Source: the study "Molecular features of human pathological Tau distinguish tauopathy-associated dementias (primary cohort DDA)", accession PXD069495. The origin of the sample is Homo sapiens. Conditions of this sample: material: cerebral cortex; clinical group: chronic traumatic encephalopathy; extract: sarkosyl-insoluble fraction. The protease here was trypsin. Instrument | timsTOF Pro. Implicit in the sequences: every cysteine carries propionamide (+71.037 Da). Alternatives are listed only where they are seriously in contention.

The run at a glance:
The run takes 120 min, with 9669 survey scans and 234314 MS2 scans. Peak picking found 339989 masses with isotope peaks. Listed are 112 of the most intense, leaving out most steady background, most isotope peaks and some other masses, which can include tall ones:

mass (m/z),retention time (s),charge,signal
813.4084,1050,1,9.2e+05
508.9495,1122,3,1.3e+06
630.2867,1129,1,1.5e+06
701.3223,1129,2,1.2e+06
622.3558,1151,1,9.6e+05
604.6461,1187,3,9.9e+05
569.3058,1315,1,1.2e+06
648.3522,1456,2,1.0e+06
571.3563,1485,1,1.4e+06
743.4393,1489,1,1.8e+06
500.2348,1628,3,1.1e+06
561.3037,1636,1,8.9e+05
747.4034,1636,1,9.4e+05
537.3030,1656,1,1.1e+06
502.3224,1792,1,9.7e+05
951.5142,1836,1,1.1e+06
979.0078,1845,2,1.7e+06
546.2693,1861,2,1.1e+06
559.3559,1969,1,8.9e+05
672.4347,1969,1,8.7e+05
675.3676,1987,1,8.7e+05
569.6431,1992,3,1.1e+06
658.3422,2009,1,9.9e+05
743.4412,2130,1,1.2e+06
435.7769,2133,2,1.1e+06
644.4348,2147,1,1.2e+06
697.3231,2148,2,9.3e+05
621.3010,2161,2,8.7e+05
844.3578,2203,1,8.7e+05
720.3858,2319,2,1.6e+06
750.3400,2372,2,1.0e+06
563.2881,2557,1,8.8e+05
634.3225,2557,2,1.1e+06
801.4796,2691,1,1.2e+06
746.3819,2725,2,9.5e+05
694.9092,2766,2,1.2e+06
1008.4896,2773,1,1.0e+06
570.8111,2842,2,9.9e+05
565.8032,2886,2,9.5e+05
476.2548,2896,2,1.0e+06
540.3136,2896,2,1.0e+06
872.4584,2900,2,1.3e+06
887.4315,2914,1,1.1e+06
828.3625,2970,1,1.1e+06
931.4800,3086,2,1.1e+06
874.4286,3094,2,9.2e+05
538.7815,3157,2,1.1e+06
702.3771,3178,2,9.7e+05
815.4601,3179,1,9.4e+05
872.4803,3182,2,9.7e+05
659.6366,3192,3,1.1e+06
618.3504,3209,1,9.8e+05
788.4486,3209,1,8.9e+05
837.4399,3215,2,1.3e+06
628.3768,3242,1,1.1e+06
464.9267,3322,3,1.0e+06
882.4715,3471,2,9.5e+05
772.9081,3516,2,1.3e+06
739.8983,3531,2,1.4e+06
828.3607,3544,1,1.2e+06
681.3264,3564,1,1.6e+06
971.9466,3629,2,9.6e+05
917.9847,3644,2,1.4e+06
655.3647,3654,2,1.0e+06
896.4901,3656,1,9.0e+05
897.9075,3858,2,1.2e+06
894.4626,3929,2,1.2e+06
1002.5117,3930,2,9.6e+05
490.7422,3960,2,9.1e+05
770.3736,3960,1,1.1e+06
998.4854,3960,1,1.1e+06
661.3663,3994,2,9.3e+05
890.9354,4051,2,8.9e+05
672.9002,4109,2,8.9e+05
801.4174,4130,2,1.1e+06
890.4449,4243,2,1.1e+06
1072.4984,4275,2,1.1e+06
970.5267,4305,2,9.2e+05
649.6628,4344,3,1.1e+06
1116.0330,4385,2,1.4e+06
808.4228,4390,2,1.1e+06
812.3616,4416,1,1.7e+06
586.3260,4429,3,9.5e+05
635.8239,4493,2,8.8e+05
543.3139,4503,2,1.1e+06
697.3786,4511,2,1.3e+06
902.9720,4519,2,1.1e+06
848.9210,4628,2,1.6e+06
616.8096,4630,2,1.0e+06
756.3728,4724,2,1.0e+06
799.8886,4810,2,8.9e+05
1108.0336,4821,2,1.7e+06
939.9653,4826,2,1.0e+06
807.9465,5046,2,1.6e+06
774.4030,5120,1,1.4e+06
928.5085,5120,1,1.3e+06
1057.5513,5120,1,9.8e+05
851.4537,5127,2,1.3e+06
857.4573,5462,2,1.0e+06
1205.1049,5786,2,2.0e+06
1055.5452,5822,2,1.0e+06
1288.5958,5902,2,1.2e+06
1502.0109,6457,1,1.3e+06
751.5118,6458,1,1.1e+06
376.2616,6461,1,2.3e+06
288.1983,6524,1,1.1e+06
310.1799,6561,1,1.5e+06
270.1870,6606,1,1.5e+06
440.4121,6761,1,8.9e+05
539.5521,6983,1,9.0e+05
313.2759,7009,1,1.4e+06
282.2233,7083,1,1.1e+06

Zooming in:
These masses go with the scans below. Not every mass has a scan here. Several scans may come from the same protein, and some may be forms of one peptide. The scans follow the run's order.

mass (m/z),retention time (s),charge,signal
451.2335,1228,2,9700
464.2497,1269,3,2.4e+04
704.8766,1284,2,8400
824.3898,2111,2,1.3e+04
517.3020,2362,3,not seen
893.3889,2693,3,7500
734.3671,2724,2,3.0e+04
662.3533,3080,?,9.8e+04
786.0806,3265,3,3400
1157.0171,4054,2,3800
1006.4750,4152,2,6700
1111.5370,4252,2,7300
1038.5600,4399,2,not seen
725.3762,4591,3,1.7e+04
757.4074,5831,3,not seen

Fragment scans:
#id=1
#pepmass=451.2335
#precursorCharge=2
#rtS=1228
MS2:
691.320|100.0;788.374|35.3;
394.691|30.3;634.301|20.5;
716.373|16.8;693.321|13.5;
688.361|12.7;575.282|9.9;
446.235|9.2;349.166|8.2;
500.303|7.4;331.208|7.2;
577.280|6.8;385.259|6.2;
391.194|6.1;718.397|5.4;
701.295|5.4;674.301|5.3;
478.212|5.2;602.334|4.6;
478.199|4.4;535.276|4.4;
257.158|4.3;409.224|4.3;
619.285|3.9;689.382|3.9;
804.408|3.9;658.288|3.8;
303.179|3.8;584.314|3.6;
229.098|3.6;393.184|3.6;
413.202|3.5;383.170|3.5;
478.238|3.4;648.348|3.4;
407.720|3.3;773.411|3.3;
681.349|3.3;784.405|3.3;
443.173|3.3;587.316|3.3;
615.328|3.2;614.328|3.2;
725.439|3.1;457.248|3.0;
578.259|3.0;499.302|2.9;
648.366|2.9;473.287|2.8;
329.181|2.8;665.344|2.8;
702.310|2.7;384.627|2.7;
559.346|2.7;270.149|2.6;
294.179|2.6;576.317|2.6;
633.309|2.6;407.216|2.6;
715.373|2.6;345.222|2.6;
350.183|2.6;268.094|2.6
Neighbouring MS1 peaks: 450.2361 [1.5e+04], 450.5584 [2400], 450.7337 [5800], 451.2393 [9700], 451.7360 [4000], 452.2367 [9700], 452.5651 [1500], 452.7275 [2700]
First choice: LPGGVECR
Estimated probability: 99%
Competing matches: none found
From: Epithelial discoidin domain-containing receptor 1 (DDR1, Q08345)
Ion assignments: 349.166 = y2, 394.691 = y7(2+), 478.212 = y3, 577.280 = y4, 634.301 = y5, 674.301 = y6-NH3, 691.320 = y6, 788.374 = y7

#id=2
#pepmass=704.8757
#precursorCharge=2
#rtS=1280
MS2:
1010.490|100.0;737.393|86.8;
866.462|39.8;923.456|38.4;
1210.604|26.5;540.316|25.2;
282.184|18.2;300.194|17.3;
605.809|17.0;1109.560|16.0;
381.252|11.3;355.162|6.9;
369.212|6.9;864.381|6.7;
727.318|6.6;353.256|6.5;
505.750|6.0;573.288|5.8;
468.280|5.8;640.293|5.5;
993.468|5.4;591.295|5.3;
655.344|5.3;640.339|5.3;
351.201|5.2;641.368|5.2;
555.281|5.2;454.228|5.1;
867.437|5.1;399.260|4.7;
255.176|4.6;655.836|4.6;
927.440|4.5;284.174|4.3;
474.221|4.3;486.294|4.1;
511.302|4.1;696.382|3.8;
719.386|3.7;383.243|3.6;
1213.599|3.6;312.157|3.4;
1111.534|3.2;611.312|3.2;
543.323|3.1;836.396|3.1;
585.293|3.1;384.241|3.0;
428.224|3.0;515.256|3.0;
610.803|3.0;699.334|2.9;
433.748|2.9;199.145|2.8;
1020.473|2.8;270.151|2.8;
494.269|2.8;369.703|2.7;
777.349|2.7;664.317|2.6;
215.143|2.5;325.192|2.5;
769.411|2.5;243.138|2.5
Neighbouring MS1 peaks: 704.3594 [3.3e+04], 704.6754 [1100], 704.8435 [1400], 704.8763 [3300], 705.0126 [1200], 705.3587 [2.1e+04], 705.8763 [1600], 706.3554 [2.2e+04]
First choice: VVTVSGEPEQVHK
Estimated probability: 99%
Competing matches: none found
From: RNA-binding protein Nova-2 (NOVA2, Q9UNW9)
Ion assignments: 199.145 = b2, 282.184 = b3-H2O, 284.174 = y2, 300.194 = b3, 355.162 = internal PEQ, 381.252 = b4-H2O, 383.243 = y3, 399.260 = b4, 454.228 = internal PEQV, 468.280 = b5-H2O, 486.294 = b5, 494.269 = y4-NH3, 505.750 = y9(2+), 511.302 = y4, 543.323 = b6, 555.281 = y10(2+), 605.809 = y11(2+), 640.339 = y5, 655.344 = y12(2+), 719.386 = y6-H2O, 737.393 = y6, 769.411 = b8, 923.456 = y8, 993.468 = y9-NH3, 1010.490 = y9, 1109.560 = y10, 1210.604 = y11

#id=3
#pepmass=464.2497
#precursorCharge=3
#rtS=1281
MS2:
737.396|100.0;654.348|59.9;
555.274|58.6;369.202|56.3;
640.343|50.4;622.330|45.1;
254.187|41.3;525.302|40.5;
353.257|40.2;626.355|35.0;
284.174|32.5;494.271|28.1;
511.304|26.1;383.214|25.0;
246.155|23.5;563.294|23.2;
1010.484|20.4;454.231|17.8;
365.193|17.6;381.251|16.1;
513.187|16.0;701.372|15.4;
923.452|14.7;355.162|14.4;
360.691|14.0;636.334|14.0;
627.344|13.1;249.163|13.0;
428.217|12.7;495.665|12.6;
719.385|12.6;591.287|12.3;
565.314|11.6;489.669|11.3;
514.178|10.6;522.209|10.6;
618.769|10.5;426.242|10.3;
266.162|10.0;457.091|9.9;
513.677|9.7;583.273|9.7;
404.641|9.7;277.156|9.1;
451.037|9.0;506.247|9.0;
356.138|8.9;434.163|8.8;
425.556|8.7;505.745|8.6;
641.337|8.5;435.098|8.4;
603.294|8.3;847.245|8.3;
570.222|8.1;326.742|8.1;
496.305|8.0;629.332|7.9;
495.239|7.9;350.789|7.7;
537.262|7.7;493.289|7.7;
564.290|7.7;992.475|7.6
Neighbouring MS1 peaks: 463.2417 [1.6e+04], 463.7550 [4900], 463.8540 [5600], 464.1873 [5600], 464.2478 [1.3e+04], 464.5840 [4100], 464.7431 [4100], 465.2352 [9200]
Relative to scan 2, the neutral mass is about 18.01 Da lighter. Shared peaks include that scan's y2, y4, y5, y6, y8, y9, y9(2+) and y10(2+). Moved by the same mass: that scan's b4 to 381.251, b6 to 525.302.
First choice: VVT[Dehydrated]VSGEPEQVHK
Estimated probability: 85%
Competing matches: something unlisted (15%)
From: RNA-binding protein Nova-2 (NOVA2, Q9UNW9)
Ion assignments: 254.187 = a3, 266.162 = y2-H2O, 284.174 = y2, 353.257 = a4, 355.162 = internal PEQ, 360.691 = y6-NH3(2+), 365.193 = internal QVH, 369.202 = y6(2+), 381.251 = b4, 454.231 = internal PEQV, 493.289 = y4-H2O, 494.271 = y4-NH3, 505.745 = y9(2+), 506.247 = y9(2+) M+1, 511.304 = y4, 525.302 = b6, 555.274 = y10(2+), 591.287 = internal PEQVH, 622.330 = y5-H2O, 626.355 = a7, 636.334 = b7-H2O, 640.343 = y5, 654.348 = b7, 719.385 = y6-H2O, 737.396 = y6, 923.452 = y8, 992.475 = y9-H2O, 1010.484 = y9

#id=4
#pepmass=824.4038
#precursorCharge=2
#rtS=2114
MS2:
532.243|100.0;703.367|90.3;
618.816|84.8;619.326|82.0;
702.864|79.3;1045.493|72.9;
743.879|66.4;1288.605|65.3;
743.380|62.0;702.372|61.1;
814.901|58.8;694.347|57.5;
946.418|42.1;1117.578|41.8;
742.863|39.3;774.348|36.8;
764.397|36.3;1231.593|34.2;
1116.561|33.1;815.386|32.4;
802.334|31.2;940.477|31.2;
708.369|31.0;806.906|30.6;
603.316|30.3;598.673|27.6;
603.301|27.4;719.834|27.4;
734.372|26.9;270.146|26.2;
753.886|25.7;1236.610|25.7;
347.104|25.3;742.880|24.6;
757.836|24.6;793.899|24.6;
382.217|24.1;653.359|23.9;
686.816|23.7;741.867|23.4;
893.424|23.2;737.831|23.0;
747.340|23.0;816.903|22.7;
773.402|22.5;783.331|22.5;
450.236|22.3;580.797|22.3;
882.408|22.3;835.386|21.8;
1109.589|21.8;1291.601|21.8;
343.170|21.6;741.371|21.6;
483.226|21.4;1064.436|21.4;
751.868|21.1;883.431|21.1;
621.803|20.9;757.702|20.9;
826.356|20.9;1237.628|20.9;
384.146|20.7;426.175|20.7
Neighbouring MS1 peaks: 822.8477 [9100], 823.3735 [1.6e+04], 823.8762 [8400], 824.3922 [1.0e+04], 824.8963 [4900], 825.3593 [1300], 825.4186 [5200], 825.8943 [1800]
First choice: YPVGN[Deamidated]NQTAVQDNVK
Estimated probability: 98%
Competing matches: none found
From: Aquaporin-1 (AQP1, P29972)
Ion assignments: 532.243 = b5, 603.316 = y5, 694.347 = y13(2+), 702.372 = y6, 742.863 = y14(2+), 773.402 = y7, 774.348 = b7, 815.386 = prec-H2O(2+), 946.418 = b9, 1045.493 = b10, 1116.561 = y10, 1231.593 = y11, 1288.605 = b12

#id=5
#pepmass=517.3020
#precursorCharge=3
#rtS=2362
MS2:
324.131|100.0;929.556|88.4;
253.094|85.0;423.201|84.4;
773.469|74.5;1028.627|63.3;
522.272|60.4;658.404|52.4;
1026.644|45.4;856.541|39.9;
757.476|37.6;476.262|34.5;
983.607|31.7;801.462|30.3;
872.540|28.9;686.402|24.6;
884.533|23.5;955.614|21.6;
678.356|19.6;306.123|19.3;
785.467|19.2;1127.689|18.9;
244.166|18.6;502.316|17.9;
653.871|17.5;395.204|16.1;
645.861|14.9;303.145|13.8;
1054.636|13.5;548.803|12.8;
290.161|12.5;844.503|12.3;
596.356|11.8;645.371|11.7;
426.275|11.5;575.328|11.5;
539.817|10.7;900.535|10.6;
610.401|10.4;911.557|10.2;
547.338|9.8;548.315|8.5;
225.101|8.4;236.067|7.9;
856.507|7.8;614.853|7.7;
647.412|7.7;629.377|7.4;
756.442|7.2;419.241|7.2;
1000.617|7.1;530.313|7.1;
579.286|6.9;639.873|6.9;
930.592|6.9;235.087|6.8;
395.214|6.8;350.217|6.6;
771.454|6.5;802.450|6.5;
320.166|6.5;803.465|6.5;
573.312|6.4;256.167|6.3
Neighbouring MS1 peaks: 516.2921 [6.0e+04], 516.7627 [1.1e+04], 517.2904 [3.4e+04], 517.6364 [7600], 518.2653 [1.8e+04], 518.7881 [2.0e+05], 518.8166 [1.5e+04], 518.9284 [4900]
First choice: DHAVVVGVYRPLPK
Estimated probability: 99%
Competing matches: none found
From: RNA 2'-O-methyltransferase FBLL1 (FBLL1, A6NHQ2)
Ion assignments: 225.101 = a2, 235.087 = b2-H2O, 244.166 = y2, 253.094 = b2, 256.167 = internal VVG, 306.123 = b3-H2O, 324.131 = b3, 395.204 = a4, 419.241 = internal VYR, 423.201 = b4, 476.262 = internal GVYR, 522.272 = b5, 530.313 = internal YRPL, 548.803 = b10(2+), 610.401 = y5, 653.871 = b12(2+), 678.356 = b7, 756.442 = y6-NH3, 773.469 = y6, 872.540 = y7, 929.556 = y8, 1028.627 = y9, 1127.689 = y10

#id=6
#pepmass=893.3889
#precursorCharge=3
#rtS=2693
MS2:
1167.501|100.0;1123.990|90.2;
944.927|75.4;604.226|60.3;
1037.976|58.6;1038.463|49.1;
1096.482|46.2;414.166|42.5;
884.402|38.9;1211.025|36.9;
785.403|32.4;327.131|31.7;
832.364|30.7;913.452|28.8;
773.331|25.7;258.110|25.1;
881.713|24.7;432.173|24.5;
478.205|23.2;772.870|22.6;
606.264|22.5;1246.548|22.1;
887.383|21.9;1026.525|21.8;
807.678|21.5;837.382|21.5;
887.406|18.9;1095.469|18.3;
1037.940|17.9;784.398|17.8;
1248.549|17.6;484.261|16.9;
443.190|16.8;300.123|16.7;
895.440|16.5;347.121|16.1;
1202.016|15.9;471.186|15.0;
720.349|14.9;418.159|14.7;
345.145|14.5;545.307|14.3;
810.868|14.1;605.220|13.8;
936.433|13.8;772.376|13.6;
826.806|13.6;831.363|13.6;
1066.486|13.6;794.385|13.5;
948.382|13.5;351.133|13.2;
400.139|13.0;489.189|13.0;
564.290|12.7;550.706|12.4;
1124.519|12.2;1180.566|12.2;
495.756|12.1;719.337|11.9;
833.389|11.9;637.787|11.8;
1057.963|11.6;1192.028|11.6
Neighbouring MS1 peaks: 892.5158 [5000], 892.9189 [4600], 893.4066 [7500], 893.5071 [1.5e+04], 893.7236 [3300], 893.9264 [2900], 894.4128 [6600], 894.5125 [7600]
First choice: ADASSGDWDTENCQTLETQAAHTR
Estimated probability: 99%
Competing matches: none found
From: Adhesion G protein-coupled receptor B2 (ADGRB2, O60241)
Ion assignments: 258.110 = b3, 327.131 = b4-H2O, 345.145 = b4, 347.121 = internal SSGD, 414.166 = b5-H2O, 432.173 = b5, 471.186 = b6-H2O, 484.261 = y4, 489.189 = b6, 564.290 = y10(2+), 604.226 = b7, 772.376 = y13(2+), 784.398 = y7, 831.363 = y22(3+), 887.383 = prec-H2O(3+), 887.406 = y15(2+), 895.440 = y8-H2O, 913.452 = y8, 944.927 = y16(2+), 1026.525 = y9, 1037.976 = y17(2+), 1095.469 = y18(2+), 1123.990 = y19(2+), 1167.501 = y20(2+), 1202.016 = b22(2+), 1211.025 = y21(2+), 1246.548 = y22(2+)

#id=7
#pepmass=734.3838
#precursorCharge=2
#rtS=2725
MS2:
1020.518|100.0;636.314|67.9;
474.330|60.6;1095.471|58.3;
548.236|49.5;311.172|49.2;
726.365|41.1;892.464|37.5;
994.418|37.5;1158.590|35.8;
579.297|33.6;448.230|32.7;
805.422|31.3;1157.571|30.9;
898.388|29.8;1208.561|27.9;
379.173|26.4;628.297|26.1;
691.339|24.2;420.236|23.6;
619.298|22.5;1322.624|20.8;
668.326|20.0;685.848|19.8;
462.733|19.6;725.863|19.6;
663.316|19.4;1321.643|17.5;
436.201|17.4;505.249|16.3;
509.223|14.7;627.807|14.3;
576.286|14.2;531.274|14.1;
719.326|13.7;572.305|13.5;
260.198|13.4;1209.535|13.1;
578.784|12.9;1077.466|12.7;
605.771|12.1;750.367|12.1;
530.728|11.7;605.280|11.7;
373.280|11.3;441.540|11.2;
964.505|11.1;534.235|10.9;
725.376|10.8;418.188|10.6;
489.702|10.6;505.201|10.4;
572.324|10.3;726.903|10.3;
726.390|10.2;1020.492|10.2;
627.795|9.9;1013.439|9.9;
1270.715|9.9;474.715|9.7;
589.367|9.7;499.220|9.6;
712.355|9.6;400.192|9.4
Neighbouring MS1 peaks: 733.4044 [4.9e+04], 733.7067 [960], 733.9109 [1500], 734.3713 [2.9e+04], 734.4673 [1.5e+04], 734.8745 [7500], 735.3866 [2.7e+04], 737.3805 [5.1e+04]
First choice: PVNHGASSEDTLLK
Estimated probability: 99%
Competing matches: none found
From: Ubiquitin carboxyl-terminal hydrolase isozyme L1 (UCHL1, P09936)
Ion assignments: 260.198 = y2, 311.172 = b3, 373.280 = y3, 420.236 = a4, 448.230 = b4, 474.330 = y4, 505.249 = b5, 548.236 = b11(2+), 572.324 = y5-NH3, 576.286 = b6, 579.297 = y11(2+), 627.807 = y12-NH3(2+), 636.314 = y12(2+), 663.316 = b7, 685.848 = y13(2+), 725.376 = prec-H2O(2+), 725.863 = prec-NH3(2+), 750.367 = b8, 805.422 = y7, 892.464 = y8, 994.418 = b10, 1020.518 = y10, 1077.466 = b11-H2O, 1095.471 = b11, 1157.571 = y11, 1208.561 = b12, 1321.643 = b13

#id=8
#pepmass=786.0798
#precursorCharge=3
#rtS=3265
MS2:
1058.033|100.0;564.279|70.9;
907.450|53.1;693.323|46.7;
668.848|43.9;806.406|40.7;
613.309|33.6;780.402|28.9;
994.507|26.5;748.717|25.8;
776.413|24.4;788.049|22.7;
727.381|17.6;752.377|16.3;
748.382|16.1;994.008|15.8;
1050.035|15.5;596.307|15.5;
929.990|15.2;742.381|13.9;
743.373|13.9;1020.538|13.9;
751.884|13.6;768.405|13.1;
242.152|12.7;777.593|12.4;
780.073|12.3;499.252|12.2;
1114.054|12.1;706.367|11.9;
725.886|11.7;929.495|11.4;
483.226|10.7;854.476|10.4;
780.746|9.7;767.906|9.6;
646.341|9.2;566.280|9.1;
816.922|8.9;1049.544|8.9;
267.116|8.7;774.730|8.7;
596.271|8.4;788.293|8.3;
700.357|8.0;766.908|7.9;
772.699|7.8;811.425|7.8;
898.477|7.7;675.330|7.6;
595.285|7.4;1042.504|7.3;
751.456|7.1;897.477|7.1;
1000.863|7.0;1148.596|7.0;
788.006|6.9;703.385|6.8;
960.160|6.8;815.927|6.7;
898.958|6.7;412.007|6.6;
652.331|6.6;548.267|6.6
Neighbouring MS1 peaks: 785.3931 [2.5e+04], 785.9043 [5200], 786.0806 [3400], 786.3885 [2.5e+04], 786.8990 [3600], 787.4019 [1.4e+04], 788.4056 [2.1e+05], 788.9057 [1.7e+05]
First choice: LQQENLKPQEQLTLEPYER
Estimated probability: 99%
Competing matches: none found
From: RNA 2'-O-methyltransferase FBLL1 (FBLL1, A6NHQ2)
Ion assignments: 242.152 = b2, 499.252 = b4, 564.279 = y4, 595.285 = b5-H2O, 596.271 = b5-NH3, 596.307 = b10-NH3(2+), 668.848 = b11(2+), 693.323 = y5, 743.373 = y12-NH3(2+), 748.382 = y18(3+), 748.717 = y18(3+) M+1, 751.884 = y12(2+), 766.908 = b13-H2O(2+), 780.073 = prec-H2O(3+), 780.402 = prec-NH3(3+), 806.406 = y6, 815.927 = y13(2+), 854.476 = b7, 907.450 = y7, 929.495 = y15(2+), 929.990 = y15(2+) M+1, 994.008 = y16(2+), 994.507 = y16(2+) M+1, 1020.538 = y8, 1058.033 = y17(2+), 1148.596 = y9

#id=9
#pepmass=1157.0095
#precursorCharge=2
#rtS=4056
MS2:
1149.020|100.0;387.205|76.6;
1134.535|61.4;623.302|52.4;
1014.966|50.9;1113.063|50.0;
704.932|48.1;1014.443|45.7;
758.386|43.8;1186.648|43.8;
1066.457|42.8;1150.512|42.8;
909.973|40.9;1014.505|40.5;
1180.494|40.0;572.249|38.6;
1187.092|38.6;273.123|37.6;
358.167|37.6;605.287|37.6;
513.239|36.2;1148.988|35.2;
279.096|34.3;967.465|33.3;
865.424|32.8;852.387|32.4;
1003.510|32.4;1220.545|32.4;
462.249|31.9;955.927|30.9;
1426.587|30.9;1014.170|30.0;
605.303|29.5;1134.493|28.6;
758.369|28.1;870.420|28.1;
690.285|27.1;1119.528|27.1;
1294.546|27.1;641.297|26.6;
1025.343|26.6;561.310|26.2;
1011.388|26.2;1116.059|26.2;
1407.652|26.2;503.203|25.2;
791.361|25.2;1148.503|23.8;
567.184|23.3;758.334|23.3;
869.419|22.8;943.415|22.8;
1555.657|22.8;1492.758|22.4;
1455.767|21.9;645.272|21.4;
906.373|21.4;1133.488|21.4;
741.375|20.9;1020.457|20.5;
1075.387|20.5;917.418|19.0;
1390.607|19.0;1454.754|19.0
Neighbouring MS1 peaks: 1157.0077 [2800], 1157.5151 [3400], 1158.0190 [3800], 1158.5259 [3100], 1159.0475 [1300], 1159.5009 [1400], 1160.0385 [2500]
First choice: VWTSGQVEEYDLDADDIN[Deamidated]SR
Estimated probability: 55%
Competing matches: something unlisted (45%)
From: Aquaporin-1 (AQP1, P29972), if the peptide is right
Ion assignments: 273.123 = internal SGQ, 387.205 = b3, 513.239 = b5-H2O, 605.287 = y5, 641.297 = b6-H2O, 758.386 = b7, 791.361 = y7, 869.419 = b8-H2O, 906.373 = y8, 1014.443 = y18(2+), 1134.493 = y10, 1148.503 = prec-NH3(2+), 1294.546 = b11, 1390.607 = b12-NH3, 1407.652 = b12, 1426.587 = y12, 1555.657 = y13

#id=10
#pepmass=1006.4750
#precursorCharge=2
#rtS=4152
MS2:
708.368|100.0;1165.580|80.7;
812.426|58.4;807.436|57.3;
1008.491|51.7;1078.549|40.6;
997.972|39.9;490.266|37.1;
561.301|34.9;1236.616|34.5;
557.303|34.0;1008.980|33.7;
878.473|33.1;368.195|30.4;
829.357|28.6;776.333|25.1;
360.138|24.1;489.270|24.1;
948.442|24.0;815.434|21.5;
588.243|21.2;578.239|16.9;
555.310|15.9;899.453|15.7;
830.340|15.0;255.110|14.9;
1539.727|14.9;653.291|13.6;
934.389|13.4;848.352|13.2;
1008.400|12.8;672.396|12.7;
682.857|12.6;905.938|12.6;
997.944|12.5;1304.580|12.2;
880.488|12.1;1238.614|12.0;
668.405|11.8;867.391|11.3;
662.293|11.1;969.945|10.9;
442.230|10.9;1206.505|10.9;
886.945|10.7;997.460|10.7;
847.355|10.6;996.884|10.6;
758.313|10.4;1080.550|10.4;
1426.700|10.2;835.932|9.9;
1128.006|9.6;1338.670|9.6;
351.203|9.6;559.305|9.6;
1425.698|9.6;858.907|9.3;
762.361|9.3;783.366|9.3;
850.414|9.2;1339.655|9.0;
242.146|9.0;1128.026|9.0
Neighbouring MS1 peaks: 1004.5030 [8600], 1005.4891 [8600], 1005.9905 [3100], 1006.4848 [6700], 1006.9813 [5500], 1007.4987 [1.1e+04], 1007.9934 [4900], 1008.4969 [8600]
First choice: ANCIDSTASAEAVFASEVR
Estimated probability: 99%
Competing matches: none found
From: RNA 2'-O-methyltransferase FBLL1 (FBLL1, A6NHQ2)
Ion assignments: 360.138 = b3, 490.266 = y4, 561.301 = y5, 588.243 = b5, 708.368 = y6, 758.313 = b7-H2O, 776.333 = b7, 807.436 = y7, 829.357 = b8-H2O, 830.340 = b8-NH3, 847.355 = b8, 878.473 = y8, 934.389 = b9, 997.460 = prec-H2O(2+), 997.972 = prec-NH3(2+), 1078.549 = y10, 1165.580 = y11, 1236.616 = y12, 1304.580 = b13, 1539.727 = y15

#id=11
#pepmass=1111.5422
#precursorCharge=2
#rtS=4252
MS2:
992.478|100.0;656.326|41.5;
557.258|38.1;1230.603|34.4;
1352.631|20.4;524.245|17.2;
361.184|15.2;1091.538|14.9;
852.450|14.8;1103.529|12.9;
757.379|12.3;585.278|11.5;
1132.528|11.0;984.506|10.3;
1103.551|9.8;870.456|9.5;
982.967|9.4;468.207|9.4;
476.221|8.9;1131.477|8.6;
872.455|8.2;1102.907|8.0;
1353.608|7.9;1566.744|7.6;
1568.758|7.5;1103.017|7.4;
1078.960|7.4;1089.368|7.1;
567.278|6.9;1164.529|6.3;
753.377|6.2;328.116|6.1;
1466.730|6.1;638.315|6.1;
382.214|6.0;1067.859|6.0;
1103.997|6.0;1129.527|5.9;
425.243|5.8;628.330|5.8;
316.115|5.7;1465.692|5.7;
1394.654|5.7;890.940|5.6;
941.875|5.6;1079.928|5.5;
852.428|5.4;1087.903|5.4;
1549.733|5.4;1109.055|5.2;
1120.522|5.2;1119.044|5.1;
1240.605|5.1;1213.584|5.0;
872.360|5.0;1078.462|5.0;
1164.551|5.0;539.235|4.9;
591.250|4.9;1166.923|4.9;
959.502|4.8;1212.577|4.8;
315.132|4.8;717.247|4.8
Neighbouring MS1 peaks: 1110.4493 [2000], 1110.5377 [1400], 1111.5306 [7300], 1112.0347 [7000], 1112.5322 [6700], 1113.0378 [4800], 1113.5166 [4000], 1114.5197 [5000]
First choice: GAEDALVTLNM[Oxidation]VPGQSVYGER
Estimated probability: 90%
Competing matches: none found
From: RNA 2'-O-methyltransferase FBLL1 (FBLL1, A6NHQ2)
Ion assignments: 316.115 = internal AED, 361.184 = y3, 524.245 = y4, 557.258 = b6, 628.330 = a7, 638.315 = b7-H2O, 656.326 = b7, 757.379 = b8, 852.450 = b9-H2O, 870.456 = b9, 984.506 = b10, 992.478 = y9, 1091.538 = y10, 1103.017 = prec-NH3(2+), 1212.577 = b12-H2O, 1213.584 = b12-NH3, 1230.603 = b12, 1352.631 = y12, 1465.692 = y13, 1549.733 = y14-NH3, 1566.744 = y14

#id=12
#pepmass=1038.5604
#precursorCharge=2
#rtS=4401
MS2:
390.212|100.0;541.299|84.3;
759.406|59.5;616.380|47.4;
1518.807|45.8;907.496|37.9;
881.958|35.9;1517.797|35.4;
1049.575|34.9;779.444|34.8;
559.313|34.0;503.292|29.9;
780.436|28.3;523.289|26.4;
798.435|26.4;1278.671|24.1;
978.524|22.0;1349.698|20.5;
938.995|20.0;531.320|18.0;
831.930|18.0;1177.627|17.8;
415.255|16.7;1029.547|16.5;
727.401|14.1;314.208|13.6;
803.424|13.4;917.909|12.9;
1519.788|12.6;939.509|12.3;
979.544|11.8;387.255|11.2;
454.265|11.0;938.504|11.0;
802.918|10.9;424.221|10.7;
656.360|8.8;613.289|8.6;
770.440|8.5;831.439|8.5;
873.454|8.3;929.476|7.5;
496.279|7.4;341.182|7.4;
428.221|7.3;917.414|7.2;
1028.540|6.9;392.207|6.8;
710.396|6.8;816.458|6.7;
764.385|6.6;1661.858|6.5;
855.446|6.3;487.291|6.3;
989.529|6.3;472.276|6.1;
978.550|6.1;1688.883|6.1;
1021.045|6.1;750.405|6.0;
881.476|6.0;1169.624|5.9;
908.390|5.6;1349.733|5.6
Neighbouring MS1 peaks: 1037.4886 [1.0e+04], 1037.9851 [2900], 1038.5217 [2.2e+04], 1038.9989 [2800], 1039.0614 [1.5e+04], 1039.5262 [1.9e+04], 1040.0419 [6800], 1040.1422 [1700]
First choice: VTITGSPAATQAAQYLISQR
Estimated probability: 99%
Competing matches: none found
From: RNA-binding protein Nova-2 (NOVA2, Q9UNW9)
Ion assignments: 314.208 = b3, 341.182 = internal PAAT, 390.212 = y3, 415.255 = b4, 454.265 = b5-H2O, 472.276 = b5, 503.292 = y4, 541.299 = b6-H2O, 559.313 = b6, 616.380 = y5, 656.360 = b7, 727.401 = b8, 750.405 = y14-H2O(2+), 759.406 = y14(2+), 770.440 = a9, 779.444 = y6, 780.436 = b9-H2O, 798.435 = b9, 802.918 = y15(2+), 803.424 = y15(2+) M+1, 831.439 = y16(2+), 873.454 = y17-NH3(2+), 881.476 = b10-H2O, 881.958 = y17(2+), 907.496 = y7, 938.504 = y18(2+), 978.524 = y8, 1029.547 = prec-H2O(2+), 1049.575 = y9, 1169.624 = b13, 1177.627 = y10, 1278.671 = y11, 1349.733 = y12, 1517.797 = y14, 1518.807 = y14 M+1, 1661.858 = y16

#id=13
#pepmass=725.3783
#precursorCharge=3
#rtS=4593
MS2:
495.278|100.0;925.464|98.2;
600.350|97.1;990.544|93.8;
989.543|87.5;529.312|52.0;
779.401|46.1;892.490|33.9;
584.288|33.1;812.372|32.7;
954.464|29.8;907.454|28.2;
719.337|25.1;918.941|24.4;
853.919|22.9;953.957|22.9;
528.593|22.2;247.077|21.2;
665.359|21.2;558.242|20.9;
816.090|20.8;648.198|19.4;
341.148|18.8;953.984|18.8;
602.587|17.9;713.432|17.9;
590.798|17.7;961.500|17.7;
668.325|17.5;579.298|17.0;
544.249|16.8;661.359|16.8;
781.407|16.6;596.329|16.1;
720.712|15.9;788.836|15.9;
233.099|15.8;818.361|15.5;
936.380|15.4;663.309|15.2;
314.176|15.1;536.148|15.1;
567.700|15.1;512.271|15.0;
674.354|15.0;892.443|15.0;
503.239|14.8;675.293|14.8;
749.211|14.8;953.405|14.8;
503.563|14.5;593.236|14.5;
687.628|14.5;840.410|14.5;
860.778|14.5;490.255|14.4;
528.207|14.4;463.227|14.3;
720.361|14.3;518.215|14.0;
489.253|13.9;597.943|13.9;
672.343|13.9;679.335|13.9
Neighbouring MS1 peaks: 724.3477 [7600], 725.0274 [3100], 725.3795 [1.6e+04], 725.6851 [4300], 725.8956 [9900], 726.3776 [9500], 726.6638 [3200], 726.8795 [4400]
First choice: EKPQDVDLPYPLNNFSVAK
Estimated probability: 90%
Competing matches: none found
From: RAC-gamma serine/threonine-protein kinase (AKT3, Q9Y243)
Ion assignments: 341.148 = internal PQD, 463.227 = b8(2+), 495.278 = y9(2+), 503.239 = b9-NH3(2+), 584.288 = b10-H2O(2+), 665.359 = y6, 668.325 = internal PQDVDL, 679.335 = b6-H2O, 779.401 = y7, 812.372 = b7, 892.490 = y8, 907.454 = b8-H2O, 925.464 = b8, 989.543 = y9, 990.544 = y9 M+1

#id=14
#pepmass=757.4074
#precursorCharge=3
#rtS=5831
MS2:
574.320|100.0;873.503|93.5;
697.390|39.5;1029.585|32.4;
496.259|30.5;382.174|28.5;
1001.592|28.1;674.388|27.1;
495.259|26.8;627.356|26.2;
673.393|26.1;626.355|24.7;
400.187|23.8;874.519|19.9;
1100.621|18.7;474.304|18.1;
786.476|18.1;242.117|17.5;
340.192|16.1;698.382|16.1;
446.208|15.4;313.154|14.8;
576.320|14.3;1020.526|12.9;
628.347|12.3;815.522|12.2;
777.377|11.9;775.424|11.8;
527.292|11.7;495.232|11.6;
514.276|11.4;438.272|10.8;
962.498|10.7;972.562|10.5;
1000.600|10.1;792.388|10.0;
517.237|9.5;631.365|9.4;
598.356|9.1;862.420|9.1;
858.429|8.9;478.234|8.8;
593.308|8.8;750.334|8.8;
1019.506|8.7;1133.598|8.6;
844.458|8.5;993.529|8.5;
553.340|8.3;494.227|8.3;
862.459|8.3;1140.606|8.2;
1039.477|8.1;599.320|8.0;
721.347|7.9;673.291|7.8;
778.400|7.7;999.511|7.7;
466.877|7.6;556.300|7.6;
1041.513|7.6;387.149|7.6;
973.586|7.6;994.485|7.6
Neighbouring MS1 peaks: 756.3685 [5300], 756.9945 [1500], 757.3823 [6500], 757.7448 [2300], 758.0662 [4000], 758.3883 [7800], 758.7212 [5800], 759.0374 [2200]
First choice: [Acetyl]-AQASLLACEGLAGVSLVPTAASK
Estimated probability: 99%
Competing matches: none found
From: Zinc finger protein 740 (ZNF740, Q8NDX6)
Ion assignments: 242.117 = b2, 313.154 = b3, 382.174 = b4-H2O, 400.187 = b4, 495.259 = b5-H2O, 556.300 = y6-H2O, 574.320 = y6, 598.356 = y13-H2O(2+), 626.355 = b6, 627.356 = y14-NH3(2+), 673.393 = y7, 697.390 = b7, 778.400 = y16-H2O(2+), 786.476 = y8, 873.503 = y9, 972.562 = y10, 1029.585 = y11, 1039.477 = b10-H2O, 1100.621 = y12

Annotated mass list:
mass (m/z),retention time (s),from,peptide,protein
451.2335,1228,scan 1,LPGGVECR,DDR1
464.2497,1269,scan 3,VVT[Dehydrated]VSGEPEQVHK,NOVA2
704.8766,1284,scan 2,VVTVSGEPEQVHK,NOVA2
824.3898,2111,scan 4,YPVGN[Deamidated]NQTAVQDNVK,AQP1
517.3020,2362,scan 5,DHAVVVGVYRPLPK,FBLL1
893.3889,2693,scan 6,ADASSGDWDTENCQTLETQAAHTR,ADGRB2
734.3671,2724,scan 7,PVNHGASSEDTLLK,UCHL1
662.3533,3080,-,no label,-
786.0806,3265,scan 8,LQQENLKPQEQLTLEPYER,FBLL1
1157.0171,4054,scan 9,VWTSGQVEEYDLDADDIN[Deamidated]SR (uncertain),"AQP1, if the peptide is right"
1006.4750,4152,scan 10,ANCIDSTASAEAVFASEVR,FBLL1
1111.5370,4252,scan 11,GAEDALVTLNM[Oxidation]VPGQSVYGER,FBLL1
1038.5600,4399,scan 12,VTITGSPAATQAAQYLISQR,NOVA2
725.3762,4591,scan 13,EKPQDVDLPYPLNNFSVAK,AKT3
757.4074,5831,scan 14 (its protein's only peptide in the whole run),[Acetyl]-AQASLLACEGLAGVSLVPTAASK,ZNF740 (rests on one peptide)

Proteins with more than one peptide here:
- Scans 2, 3 and 12: 2 peptides of RNA-binding protein Nova-2 (NOVA2, Q9UNW9). These scans cover residues 179-191 and 457-476 of its 492 residues.
- Scans 5, 8, 10 and 11: 4 peptides of RNA 2'-O-methyltransferase FBLL1 (FBLL1, A6NHQ2). These scans cover residues 113-133, 278-296 and 298-330 of its 334 residues.